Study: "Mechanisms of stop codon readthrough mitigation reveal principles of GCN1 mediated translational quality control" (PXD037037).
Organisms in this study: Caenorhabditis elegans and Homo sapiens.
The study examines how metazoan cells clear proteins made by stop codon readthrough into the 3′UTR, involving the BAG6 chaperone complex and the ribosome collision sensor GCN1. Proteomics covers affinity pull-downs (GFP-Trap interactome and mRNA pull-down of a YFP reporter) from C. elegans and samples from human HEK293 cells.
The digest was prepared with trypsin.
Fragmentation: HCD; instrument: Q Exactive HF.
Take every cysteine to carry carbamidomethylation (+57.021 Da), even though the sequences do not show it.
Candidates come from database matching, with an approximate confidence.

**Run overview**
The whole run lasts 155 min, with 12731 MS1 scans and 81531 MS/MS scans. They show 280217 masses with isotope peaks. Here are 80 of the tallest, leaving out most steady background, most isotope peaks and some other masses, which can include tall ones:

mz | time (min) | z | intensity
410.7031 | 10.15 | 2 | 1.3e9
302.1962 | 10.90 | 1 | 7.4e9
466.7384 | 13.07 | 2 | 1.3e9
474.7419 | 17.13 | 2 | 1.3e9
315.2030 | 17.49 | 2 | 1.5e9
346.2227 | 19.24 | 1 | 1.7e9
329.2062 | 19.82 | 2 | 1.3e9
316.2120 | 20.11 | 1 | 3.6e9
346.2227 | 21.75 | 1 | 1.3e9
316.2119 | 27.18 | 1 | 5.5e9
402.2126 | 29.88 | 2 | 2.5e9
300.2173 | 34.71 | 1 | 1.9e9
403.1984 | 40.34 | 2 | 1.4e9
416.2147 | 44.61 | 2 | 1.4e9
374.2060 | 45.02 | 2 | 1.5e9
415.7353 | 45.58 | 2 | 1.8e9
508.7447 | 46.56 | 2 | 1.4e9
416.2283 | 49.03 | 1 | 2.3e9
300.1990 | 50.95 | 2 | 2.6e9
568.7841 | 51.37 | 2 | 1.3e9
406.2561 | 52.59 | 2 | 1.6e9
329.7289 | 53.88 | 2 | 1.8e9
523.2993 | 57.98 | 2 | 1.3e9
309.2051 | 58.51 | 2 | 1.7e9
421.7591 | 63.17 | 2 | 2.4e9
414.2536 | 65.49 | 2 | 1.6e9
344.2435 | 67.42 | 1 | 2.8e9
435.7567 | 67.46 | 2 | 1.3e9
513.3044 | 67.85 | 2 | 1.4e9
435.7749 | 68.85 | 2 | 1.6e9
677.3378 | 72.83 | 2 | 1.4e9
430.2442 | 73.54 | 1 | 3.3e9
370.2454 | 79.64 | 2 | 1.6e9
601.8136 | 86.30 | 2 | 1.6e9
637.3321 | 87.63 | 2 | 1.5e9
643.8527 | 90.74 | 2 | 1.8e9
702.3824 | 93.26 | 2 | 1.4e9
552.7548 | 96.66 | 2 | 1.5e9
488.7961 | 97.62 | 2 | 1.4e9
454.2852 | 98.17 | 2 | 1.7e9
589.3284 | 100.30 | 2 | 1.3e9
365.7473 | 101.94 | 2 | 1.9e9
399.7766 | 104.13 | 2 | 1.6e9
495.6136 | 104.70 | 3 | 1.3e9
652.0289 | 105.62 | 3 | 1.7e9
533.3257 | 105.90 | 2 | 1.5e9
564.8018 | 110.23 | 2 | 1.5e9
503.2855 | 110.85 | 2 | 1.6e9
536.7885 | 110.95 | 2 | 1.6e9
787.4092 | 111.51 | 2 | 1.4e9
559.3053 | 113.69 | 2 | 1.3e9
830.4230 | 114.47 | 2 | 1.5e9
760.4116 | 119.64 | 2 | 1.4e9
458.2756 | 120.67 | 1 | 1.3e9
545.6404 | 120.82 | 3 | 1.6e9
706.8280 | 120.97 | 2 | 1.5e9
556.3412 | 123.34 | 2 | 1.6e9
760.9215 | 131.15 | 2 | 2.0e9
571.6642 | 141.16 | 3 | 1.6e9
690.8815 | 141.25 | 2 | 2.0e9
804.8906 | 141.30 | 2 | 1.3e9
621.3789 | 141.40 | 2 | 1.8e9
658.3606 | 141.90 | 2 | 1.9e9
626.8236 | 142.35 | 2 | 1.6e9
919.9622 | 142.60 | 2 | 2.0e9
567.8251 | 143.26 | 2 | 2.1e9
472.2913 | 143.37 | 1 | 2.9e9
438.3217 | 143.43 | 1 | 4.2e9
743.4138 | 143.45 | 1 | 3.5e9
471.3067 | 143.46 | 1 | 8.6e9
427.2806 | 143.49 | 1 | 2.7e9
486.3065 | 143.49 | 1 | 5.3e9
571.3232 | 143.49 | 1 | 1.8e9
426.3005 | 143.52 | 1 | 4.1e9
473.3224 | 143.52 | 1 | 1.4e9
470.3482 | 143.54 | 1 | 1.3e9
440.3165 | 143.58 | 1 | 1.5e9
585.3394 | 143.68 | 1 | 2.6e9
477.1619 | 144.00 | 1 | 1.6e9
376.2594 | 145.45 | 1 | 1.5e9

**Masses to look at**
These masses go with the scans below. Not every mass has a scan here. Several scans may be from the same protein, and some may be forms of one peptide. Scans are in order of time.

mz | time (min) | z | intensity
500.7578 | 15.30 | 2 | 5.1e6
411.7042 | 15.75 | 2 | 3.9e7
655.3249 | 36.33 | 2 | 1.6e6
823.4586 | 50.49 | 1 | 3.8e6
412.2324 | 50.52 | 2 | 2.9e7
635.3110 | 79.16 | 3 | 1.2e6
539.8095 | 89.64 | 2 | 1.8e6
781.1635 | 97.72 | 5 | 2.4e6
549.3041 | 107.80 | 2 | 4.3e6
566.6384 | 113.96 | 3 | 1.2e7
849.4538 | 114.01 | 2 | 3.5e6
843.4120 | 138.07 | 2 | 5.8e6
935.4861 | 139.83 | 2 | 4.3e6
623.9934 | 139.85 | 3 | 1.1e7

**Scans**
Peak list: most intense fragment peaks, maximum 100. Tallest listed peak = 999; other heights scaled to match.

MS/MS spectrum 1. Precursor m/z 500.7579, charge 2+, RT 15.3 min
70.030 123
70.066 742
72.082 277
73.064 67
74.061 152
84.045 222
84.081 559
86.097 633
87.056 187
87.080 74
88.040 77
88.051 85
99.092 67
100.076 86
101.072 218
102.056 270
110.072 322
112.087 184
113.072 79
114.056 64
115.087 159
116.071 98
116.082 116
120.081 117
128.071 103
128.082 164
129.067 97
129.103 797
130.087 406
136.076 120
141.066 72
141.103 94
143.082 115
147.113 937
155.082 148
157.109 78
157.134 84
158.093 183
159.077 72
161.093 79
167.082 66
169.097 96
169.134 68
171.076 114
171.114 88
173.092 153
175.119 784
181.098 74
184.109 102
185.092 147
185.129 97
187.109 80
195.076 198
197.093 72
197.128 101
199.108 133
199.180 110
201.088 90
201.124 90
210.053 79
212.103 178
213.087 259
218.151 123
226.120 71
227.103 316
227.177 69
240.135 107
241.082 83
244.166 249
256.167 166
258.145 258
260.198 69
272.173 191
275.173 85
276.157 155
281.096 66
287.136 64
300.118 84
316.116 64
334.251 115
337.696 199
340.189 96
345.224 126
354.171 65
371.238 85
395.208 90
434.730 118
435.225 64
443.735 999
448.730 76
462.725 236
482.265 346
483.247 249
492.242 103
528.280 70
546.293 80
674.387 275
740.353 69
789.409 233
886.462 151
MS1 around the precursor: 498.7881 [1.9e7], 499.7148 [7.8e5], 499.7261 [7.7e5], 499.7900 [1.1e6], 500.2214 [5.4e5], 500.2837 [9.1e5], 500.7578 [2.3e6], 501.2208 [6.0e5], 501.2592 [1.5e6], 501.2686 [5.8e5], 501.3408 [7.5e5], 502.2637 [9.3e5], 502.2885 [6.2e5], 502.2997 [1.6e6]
Labelled peaks: {"70.066": "imm. P", "84.045": "imm. E-H2O", "84.081": "imm. K-NH3", "86.097": "imm. L/I", "87.056": "a1", "88.040": "imm. D", "102.056": "imm. E", "112.087": "imm. R-NH3", "129.103": "y1-H2O", "130.087": "y1-NH3", "147.113": "y1", "184.109": "a2", "195.076": "b2-NH3", "212.103": "b2", "258.145": "y2-H2O", "276.157": "y2", "337.696": "y5^2", "395.208": "y6^2", "434.730": "y7-H2O^2", "435.225": "y7-NH3^2", "443.735": "y7^2", "492.242": "precursor-NH3^2", "528.280": "internal LREE", "674.387": "y5", "740.353": "internal PDLREE", "789.409": "y6", "886.462": "y7"}
First choice: NPDLREEK
Reliability: 0.90
Next best: none in contention

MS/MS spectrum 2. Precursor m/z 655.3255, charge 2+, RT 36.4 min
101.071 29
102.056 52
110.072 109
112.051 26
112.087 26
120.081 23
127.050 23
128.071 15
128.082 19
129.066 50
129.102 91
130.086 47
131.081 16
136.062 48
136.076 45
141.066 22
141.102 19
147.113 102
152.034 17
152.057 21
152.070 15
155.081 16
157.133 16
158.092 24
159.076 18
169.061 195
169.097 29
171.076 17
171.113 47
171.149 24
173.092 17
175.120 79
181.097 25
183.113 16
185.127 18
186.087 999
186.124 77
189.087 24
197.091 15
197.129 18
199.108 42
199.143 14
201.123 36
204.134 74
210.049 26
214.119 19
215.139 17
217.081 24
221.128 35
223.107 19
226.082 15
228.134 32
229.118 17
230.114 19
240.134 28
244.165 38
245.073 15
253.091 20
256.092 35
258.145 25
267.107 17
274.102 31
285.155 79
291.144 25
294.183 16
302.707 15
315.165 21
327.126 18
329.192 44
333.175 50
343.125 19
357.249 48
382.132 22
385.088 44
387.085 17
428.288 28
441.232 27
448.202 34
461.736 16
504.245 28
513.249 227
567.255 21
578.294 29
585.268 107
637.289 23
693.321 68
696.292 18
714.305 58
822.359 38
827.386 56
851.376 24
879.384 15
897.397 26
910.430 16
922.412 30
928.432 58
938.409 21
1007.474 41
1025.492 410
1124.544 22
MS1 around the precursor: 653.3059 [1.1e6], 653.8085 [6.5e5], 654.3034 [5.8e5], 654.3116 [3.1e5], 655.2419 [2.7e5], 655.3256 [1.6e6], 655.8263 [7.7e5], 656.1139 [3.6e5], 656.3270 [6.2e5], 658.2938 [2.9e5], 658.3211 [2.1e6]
Labelled peaks: {"101.071": "imm. Q", "102.056": "imm. E", "110.072": "imm. H", "129.102": "y1-H2O", "130.086": "y1-NH3", "147.113": "y1", "158.092": "a2", "169.061": "b2-NH3", "171.113": "internal PT-CO", "181.097": "internal PT-H2O", "186.087": "b2", "186.124": "y2-H2O", "197.129": "internal VP", "199.108": "internal PT", "204.134": "y2", "215.139": "internal TL", "228.134": "internal QV", "253.091": "internal HD", "267.107": "internal EH", "285.155": "b3", "315.165": "y3-H2O", "333.175": "y3", "382.132": "internal EHD", "441.232": "internal PTLE", "448.202": "y4", "504.245": "y9-H2O^2", "513.249": "y9^2", "567.255": "y5-H2O", "578.294": "internal PTLEH", "585.268": "y5", "693.321": "internal PTLEHD", "696.292": "y6-H2O", "714.305": "y6", "827.386": "y7", "910.430": "y8-H2O", "928.432": "y8", "1007.474": "y9-H2O", "1025.492": "y9", "1124.544": "y10"}
First choice: GQVPTLEHDEGK
Reliability: 0.99
Next best: none in contention

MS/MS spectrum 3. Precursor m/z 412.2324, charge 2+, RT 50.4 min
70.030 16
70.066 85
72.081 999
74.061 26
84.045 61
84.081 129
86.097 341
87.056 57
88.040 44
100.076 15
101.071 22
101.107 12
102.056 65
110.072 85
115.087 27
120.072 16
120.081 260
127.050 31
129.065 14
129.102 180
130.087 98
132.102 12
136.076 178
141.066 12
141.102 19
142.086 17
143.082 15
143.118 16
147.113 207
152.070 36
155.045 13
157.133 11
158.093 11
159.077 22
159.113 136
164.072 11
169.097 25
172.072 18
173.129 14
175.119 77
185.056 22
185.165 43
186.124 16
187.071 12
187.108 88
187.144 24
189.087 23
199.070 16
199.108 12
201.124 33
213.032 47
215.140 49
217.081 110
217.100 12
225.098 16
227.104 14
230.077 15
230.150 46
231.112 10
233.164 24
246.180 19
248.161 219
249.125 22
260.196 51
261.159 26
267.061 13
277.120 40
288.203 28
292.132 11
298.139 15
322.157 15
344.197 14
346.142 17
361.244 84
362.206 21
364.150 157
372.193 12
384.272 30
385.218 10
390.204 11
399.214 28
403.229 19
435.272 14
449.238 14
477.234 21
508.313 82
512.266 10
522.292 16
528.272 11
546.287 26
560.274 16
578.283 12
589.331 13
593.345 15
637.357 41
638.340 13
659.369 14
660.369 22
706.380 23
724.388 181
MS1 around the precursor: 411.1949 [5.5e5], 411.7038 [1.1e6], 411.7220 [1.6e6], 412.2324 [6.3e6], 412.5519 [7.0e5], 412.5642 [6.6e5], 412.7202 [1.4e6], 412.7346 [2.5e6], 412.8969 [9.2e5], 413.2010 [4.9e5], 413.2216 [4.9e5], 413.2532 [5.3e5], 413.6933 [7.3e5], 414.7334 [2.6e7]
Labelled peaks: {"72.081": "imm. V", "74.061": "imm. T", "84.045": "imm. E-H2O", "84.081": "imm. K-NH3", "86.097": "imm. L/I", "101.107": "imm. K", "102.056": "imm. E", "120.081": "imm. F", "129.102": "y1-H2O", "130.087": "y1-NH3", "147.113": "y1", "159.113": "a2", "169.097": "b2-H2O", "187.108": "b2", "187.144": "internal LT-CO", "189.087": "internal SE-CO", "199.070": "internal SE-H2O", "215.140": "internal LT", "217.081": "internal SE", "230.150": "y2-H2O", "233.164": "internal FL-CO", "248.161": "y2", "249.125": "internal EF-CO", "261.159": "internal FL", "277.120": "internal EF", "298.139": "b3-H2O", "344.197": "internal FLT-H2O", "346.142": "internal SEF-H2O", "361.244": "y3", "362.206": "internal FLT", "364.150": "internal SEF", "372.193": "internal EFL-H2O", "390.204": "internal EFL", "403.229": "precursor-H2O^2", "477.234": "internal SEFL", "508.313": "y4", "637.357": "y5", "706.380": "y6-H2O", "724.388": "y6"}
First choice: VSEFLTK
Reliability: 0.99
Next best: none in contention

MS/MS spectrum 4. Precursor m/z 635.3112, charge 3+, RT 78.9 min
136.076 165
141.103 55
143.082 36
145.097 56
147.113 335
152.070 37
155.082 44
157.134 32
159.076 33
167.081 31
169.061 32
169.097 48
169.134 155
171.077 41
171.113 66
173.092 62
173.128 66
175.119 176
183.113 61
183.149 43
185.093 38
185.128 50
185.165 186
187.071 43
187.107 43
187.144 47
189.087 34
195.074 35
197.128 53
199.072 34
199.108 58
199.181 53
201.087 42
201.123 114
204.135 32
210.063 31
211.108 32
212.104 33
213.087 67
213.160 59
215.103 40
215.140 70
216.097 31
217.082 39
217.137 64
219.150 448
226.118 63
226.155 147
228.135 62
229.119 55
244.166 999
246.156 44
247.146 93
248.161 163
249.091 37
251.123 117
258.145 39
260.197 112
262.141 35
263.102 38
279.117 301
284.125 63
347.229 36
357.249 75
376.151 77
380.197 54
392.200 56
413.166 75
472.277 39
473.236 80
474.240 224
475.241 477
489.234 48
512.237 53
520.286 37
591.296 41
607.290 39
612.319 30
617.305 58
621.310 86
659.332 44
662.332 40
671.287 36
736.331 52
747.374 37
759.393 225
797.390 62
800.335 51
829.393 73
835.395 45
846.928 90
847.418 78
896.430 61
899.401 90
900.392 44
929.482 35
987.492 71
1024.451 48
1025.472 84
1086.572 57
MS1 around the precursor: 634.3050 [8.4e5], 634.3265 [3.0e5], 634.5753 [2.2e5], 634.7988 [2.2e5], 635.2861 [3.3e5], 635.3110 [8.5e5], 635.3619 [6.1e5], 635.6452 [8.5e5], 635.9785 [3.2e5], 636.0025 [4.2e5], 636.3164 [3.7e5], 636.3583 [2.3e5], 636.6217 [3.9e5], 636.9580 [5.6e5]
Labelled peaks: {"147.113": "y1", "219.150": "a2", "247.146": "b2", "248.161": "y2", "284.125": "internal PAD", "347.229": "y3", "380.197": "y7^2", "413.166": "internal PADE", "512.237": "internal PADEV", "591.296": "y5", "612.319": "y11^2", "662.332": "y6", "759.393": "y7", "797.390": "y15-CH4SO^2", "800.335": "b7-H2O", "829.393": "y15^2", "899.401": "b8-H2O", "987.492": "y9", "1086.572": "y10"}
First choice: FVTM[Oxidation]EGHVEVPADEVTK
Reliability: 0.99
Next best: none in contention

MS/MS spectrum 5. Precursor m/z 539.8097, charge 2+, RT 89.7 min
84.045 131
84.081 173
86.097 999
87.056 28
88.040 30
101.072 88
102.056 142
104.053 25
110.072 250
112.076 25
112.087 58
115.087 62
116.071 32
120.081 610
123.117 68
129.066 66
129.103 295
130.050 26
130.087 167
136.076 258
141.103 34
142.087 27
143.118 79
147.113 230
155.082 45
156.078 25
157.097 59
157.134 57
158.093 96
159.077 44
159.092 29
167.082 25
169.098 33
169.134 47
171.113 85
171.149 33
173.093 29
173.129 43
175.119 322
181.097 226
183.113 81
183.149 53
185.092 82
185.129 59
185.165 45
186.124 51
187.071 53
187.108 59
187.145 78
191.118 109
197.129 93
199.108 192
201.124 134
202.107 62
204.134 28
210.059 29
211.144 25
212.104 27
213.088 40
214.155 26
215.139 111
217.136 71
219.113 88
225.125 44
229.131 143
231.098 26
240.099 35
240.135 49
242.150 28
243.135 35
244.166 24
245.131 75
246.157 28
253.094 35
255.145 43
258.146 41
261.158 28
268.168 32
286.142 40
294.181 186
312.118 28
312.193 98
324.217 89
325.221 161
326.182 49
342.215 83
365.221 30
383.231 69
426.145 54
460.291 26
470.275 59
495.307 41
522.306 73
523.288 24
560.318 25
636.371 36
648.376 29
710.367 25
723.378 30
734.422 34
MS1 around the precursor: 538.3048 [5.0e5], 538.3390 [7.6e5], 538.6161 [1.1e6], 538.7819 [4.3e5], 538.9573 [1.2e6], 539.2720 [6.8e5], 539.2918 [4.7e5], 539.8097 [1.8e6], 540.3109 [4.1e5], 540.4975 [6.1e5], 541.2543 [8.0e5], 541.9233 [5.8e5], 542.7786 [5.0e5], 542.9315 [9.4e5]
Labelled peaks: no ion series assigned
First choice: none found

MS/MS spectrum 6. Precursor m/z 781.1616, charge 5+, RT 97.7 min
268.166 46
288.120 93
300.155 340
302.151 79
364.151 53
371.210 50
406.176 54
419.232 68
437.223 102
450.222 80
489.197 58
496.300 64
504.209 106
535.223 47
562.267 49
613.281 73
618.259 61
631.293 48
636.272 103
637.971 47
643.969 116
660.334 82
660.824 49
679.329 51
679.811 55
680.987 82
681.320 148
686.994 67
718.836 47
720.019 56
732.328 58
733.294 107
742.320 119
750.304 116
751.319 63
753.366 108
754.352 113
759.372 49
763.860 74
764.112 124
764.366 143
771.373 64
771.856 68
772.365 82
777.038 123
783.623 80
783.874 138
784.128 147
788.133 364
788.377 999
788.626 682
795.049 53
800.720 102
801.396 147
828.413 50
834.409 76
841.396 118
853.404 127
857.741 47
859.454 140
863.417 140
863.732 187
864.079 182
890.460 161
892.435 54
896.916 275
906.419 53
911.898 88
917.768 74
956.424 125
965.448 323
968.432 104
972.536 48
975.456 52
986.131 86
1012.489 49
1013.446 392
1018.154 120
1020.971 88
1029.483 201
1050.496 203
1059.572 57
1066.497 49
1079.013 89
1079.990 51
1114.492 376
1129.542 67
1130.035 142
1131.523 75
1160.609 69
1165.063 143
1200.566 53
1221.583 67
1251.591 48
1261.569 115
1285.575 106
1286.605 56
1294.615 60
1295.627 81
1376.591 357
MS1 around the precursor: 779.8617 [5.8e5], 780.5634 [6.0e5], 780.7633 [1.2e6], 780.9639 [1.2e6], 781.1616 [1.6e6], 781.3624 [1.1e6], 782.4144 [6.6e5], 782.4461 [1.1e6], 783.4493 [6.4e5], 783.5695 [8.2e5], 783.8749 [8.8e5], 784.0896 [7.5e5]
Labelled peaks: {"288.120": "b3", "302.151": "internal PGF", "437.223": "y7-NH3^2", "489.197": "b5", "496.300": "y4", "562.267": "internal PPGFY", "618.259": "b6-H2O", "636.272": "b6", "643.969": "y17^3", "660.334": "y11^2", "753.366": "y13^2", "777.038": "y21^3", "800.720": "y22^3", "834.409": "y23^3", "853.404": "y15^2", "863.417": "y24^3", "890.460": "y7", "896.916": "y16^2", "917.768": "y25^3", "965.448": "y17^2", "1018.154": "y28^3", "1020.971": "y18-NH3^2", "1029.483": "y18^2", "1050.496": "y29^3", "1079.013": "y19^2", "1129.542": "y20^2", "1130.035": "y20^2 isotope", "1165.063": "y21^2", "1200.566": "y22^2", "1294.615": "y24^2"}
First choice: TADSNFN[Deamidated]PPGFYSTAATVQHSAEADRSADQHEHLAR as its M+2 isotope
Reliability: 0.55
Next best: TADSNFNPPGFYSTAATVQHSAEADRSADQHEHLAR as its M+3 isotope (confidence 0.25); TADSN[Deamidated]FNPPGFYSTAATVQHSAEADRSADQHEHLAR as its M+2 isotope (confidence 0.05)
A deamidated peptide is hard to tell from a heavier isotope of the unmodified one.

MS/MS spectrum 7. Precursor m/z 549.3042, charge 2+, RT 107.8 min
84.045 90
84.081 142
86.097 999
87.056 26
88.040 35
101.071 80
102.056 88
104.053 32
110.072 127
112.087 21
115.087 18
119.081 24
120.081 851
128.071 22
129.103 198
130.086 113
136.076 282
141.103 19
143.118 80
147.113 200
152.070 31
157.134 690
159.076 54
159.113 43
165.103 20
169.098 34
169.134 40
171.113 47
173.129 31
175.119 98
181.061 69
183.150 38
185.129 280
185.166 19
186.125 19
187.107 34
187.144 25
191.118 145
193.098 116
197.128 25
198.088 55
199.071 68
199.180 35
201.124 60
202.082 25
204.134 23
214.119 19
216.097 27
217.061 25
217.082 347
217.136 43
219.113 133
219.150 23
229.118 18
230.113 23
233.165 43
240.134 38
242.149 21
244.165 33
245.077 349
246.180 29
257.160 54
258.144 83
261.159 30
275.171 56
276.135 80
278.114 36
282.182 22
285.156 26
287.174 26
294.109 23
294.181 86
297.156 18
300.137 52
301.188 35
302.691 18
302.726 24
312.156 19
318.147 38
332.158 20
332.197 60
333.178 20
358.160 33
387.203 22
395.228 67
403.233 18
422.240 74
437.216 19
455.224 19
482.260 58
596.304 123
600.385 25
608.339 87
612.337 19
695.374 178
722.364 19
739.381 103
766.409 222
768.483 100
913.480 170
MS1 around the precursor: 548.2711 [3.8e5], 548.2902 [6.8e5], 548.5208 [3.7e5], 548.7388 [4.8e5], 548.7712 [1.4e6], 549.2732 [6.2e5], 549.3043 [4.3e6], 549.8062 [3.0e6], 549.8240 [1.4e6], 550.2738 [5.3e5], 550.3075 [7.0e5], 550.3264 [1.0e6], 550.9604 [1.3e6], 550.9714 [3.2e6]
Labelled peaks: {"84.081": "imm. K-NH3", "86.097": "imm. L/I", "87.056": "imm. N", "120.081": "imm. F", "129.103": "y1-H2O", "130.086": "y1-NH3", "143.118": "internal AV-CO", "147.113": "y1", "157.134": "a2", "171.113": "internal AV", "185.129": "b2", "186.125": "internal VN-CO", "191.118": "internal FA-CO", "202.082": "internal NS", "214.119": "internal VN", "219.113": "internal FA", "233.165": "internal LF-CO", "261.159": "internal LF", "285.156": "internal AVN", "294.181": "y2", "332.197": "b3", "395.228": "y3", "403.233": "b4", "482.260": "y4", "596.304": "y5", "695.374": "y6", "766.409": "y7", "913.480": "y8"}
First choice: ALFAVNSTFK
Reliability: 0.99
Next best: none in contention

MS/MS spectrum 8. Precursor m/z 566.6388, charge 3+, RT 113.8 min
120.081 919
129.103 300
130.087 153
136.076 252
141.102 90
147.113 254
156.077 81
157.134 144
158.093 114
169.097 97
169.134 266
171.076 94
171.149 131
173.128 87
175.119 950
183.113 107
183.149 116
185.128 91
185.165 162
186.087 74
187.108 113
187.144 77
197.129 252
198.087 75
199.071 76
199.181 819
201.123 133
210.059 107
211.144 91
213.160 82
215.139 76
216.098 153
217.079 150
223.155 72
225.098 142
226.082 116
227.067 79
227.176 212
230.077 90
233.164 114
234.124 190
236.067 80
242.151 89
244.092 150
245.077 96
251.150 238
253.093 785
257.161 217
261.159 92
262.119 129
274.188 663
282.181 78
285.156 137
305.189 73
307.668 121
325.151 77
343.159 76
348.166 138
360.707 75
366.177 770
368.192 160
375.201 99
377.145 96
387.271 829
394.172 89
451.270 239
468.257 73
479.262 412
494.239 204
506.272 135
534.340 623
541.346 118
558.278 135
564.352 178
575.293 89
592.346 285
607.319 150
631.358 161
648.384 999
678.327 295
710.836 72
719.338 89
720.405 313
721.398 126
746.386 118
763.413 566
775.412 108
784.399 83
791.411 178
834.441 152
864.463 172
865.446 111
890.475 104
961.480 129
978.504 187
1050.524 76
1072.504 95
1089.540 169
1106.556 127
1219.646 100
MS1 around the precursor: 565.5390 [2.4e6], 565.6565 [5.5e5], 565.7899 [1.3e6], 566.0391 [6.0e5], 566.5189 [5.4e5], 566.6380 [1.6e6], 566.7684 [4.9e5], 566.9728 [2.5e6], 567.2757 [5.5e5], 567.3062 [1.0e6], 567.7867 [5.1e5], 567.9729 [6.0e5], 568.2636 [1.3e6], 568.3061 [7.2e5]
Labelled peaks: {"120.081": "imm. F", "158.093": "y1-NH3", "175.119": "y1", "185.165": "internal LV-CO", "198.087": "internal NT-H2O", "199.181": "a2", "213.160": "internal LV", "216.098": "internal NT", "223.155": "internal HL-CO", "225.098": "internal DH-CO", "227.176": "b2", "230.077": "internal DN", "233.164": "internal FL-CO", "234.124": "internal NF-CO", "242.151": "internal LQ", "251.150": "internal HL", "253.093": "internal DH", "257.161": "y2-NH3", "261.159": "internal FL", "262.119": "internal NF", "274.188": "y2", "360.707": "b6^2", "366.177": "internal LDH", "375.201": "internal NFL", "377.145": "internal DNF", "387.271": "y3", "451.270": "a4", "479.262": "b4", "494.239": "internal DHLQ", "534.340": "y4", "564.352": "a5", "592.346": "b5", "631.358": "y5-NH3", "648.384": "y5", "720.405": "b6", "746.386": "y6-NH3", "763.413": "y6", "784.399": "y13-NH3^2", "834.441": "b7", "864.463": "y7", "961.480": "y8-NH3", "978.504": "y8", "1050.524": "b9", "1089.540": "y9-NH3", "1106.556": "y9", "1219.646": "y10"}
First choice: LLDHLQNTDNFLVR
Reliability: 0.99
Next best: none in contention

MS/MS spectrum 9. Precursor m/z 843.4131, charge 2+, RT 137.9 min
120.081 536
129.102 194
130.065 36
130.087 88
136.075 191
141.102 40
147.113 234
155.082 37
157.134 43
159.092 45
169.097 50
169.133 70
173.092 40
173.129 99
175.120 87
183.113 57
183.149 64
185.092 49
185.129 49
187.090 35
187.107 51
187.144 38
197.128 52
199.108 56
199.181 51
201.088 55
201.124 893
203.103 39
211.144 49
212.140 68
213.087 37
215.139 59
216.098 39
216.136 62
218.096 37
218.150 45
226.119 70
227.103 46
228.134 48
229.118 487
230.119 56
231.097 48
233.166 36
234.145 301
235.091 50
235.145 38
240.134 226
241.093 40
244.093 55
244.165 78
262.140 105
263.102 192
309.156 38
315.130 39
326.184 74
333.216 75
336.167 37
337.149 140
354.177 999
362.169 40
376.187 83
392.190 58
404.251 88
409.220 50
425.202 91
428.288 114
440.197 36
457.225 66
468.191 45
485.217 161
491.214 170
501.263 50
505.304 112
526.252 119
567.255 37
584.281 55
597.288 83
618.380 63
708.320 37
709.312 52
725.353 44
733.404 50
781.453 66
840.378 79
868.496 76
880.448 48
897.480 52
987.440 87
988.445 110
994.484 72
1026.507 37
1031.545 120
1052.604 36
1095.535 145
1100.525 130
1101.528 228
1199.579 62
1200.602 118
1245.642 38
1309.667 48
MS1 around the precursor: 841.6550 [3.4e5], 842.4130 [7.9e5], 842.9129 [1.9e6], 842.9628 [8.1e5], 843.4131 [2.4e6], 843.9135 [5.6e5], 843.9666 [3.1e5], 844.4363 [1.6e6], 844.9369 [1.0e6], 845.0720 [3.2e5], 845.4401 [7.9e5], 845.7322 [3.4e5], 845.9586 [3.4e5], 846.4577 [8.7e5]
Labelled peaks: {"120.081": "imm. F", "129.102": "y1-H2O", "130.087": "y1-NH3", "147.113": "y1", "201.124": "a2", "216.136": "y2-H2O", "229.118": "b2", "234.145": "y2", "333.216": "y3", "362.169": "internal FDV", "376.187": "b3", "404.251": "y4", "491.214": "b4", "618.380": "y6", "733.404": "y7", "880.448": "y8", "994.484": "y9", "1095.535": "y10"}
First choice: DIFDVTNM[Oxidation]DLTAVSK as its M+1 isotope
Reliability: 0.99
Next best: none in contention

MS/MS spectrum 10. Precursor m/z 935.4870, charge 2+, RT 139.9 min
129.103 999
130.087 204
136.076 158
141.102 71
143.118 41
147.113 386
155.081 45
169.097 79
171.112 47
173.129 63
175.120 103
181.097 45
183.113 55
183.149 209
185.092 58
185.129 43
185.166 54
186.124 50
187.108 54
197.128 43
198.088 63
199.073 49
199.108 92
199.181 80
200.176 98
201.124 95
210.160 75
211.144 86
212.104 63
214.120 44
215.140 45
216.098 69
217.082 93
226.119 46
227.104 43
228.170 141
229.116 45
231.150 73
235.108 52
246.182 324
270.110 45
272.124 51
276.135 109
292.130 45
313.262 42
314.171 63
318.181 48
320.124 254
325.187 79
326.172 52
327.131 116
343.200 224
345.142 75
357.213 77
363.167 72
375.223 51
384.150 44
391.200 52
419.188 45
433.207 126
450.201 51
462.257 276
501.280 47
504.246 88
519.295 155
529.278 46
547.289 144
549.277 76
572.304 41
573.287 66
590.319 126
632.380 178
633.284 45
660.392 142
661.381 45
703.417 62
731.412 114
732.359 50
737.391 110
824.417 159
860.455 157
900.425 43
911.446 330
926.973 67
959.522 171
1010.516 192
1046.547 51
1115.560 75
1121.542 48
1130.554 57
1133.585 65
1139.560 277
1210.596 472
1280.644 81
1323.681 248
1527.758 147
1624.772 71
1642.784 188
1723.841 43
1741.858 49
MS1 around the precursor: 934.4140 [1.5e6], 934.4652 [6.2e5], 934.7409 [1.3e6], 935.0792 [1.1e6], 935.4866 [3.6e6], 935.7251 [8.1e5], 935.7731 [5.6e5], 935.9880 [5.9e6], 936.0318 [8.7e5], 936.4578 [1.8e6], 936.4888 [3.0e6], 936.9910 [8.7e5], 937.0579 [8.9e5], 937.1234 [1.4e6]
Labelled peaks: {"129.103": "y1-H2O", "130.087": "y1-NH3", "147.113": "y1", "169.097": "internal VS-H2O", "185.129": "internal LA", "187.108": "internal VS", "198.088": "internal QS-H2O", "199.073": "internal SE-H2O", "200.176": "a2", "201.124": "internal EV-CO", "210.160": "b2-H2O", "211.144": "b2-NH3", "216.098": "internal QS", "217.082": "internal SE", "228.170": "b2", "229.116": "internal EV", "235.108": "internal SF", "246.182": "y2", "272.124": "internal VDG", "276.135": "internal FQ", "314.171": "internal LAE", "318.181": "internal GFL", "320.124": "internal DGF", "325.187": "b3-H2O", "326.172": "b3-NH3", "327.131": "internal QSE-H2O", "343.200": "b3", "345.142": "internal QSE", "357.213": "y3-H2O", "363.167": "internal SFQ", "375.223": "y3", "433.207": "internal DGFL", "450.201": "internal SSFQ", "462.257": "y4", "519.295": "a5", "529.278": "b5-H2O", "547.289": "b5", "572.304": "y5-H2O", "573.287": "y5-NH3", "590.319": "y5", "703.417": "a7", "731.412": "b7", "737.391": "y6", "824.417": "y7", "860.455": "b8", "911.446": "y8", "926.973": "precursor-NH3^2", "959.522": "b9", "1010.516": "y9", "1046.547": "b10", "1115.560": "b11-H2O", "1121.542": "y10-H2O", "1133.585": "b11", "1139.560": "y10", "1210.596": "y11", "1280.644": "b12", "1323.681": "y12", "1527.758": "y14", "1624.772": "b15", "1642.784": "y15", "1723.841": "b16", "1741.858": "y16"}
First choice: KVDGFLAEVSSFQSEVK
Reliability: 0.99
Next best: none in contention

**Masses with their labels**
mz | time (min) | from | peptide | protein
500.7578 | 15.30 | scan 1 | NPDLREEK | C02D5.4
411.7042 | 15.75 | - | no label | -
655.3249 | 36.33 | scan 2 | GQVPTLEHDEGK | C02D5.4
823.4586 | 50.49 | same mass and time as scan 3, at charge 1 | VSEFLTK | ATP-dependent RNA helicase (O61815)
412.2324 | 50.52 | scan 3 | VSEFLTK | ATP-dependent RNA helicase (O61815)
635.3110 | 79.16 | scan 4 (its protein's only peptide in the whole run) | FVTM[Oxidation]EGHVEVPADEVTK | PH domain-containing protein (Q20329) (rests on one peptide)
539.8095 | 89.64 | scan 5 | no label | -
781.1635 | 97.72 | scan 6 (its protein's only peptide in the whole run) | TADSNFN[Deamidated]PPGFYSTAATVQHSAEADRSADQHEHLAR as its M+2 isotope (uncertain) | perm-3 (rests on one peptide)
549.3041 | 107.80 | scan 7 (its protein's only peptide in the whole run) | ALFAVNSTFK | perm-3 (rests on one peptide)
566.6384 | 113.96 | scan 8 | LLDHLQNTDNFLVR | ATP-dependent RNA helicase (O61815)
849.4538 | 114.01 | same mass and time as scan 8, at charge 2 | LLDHLQNTDNFLVR | ATP-dependent RNA helicase (O61815)
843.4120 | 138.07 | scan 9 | DIFDVTNM[Oxidation]DLTAVSK as its M+1 isotope | ATP-dependent RNA helicase (O61815)
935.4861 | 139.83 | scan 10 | KVDGFLAEVSSFQSEVK | msa-1
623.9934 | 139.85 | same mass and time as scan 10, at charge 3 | KVDGFLAEVSSFQSEVK | msa-1

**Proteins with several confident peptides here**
- Scans 1 and 2: 2 peptides of Glutathione S-transferase omega (C02D5.4, D7SFI3). These scans cover residues 73-84 and 141-148 of its 254 residues.
- Scans 3, 8 and 9: 3 peptides of ATP-dependent RNA helicase (B0511.6, O61815). These scans cover residues 59-65, 201-214 and 486-500 of its 544 residues.
- Scans 6 and 7: 2 peptides of ER membrane protein complex subunit 4 (perm-3, Q9N4N3). These scans cover residues 19-54 and 100-109 of its 174 residues.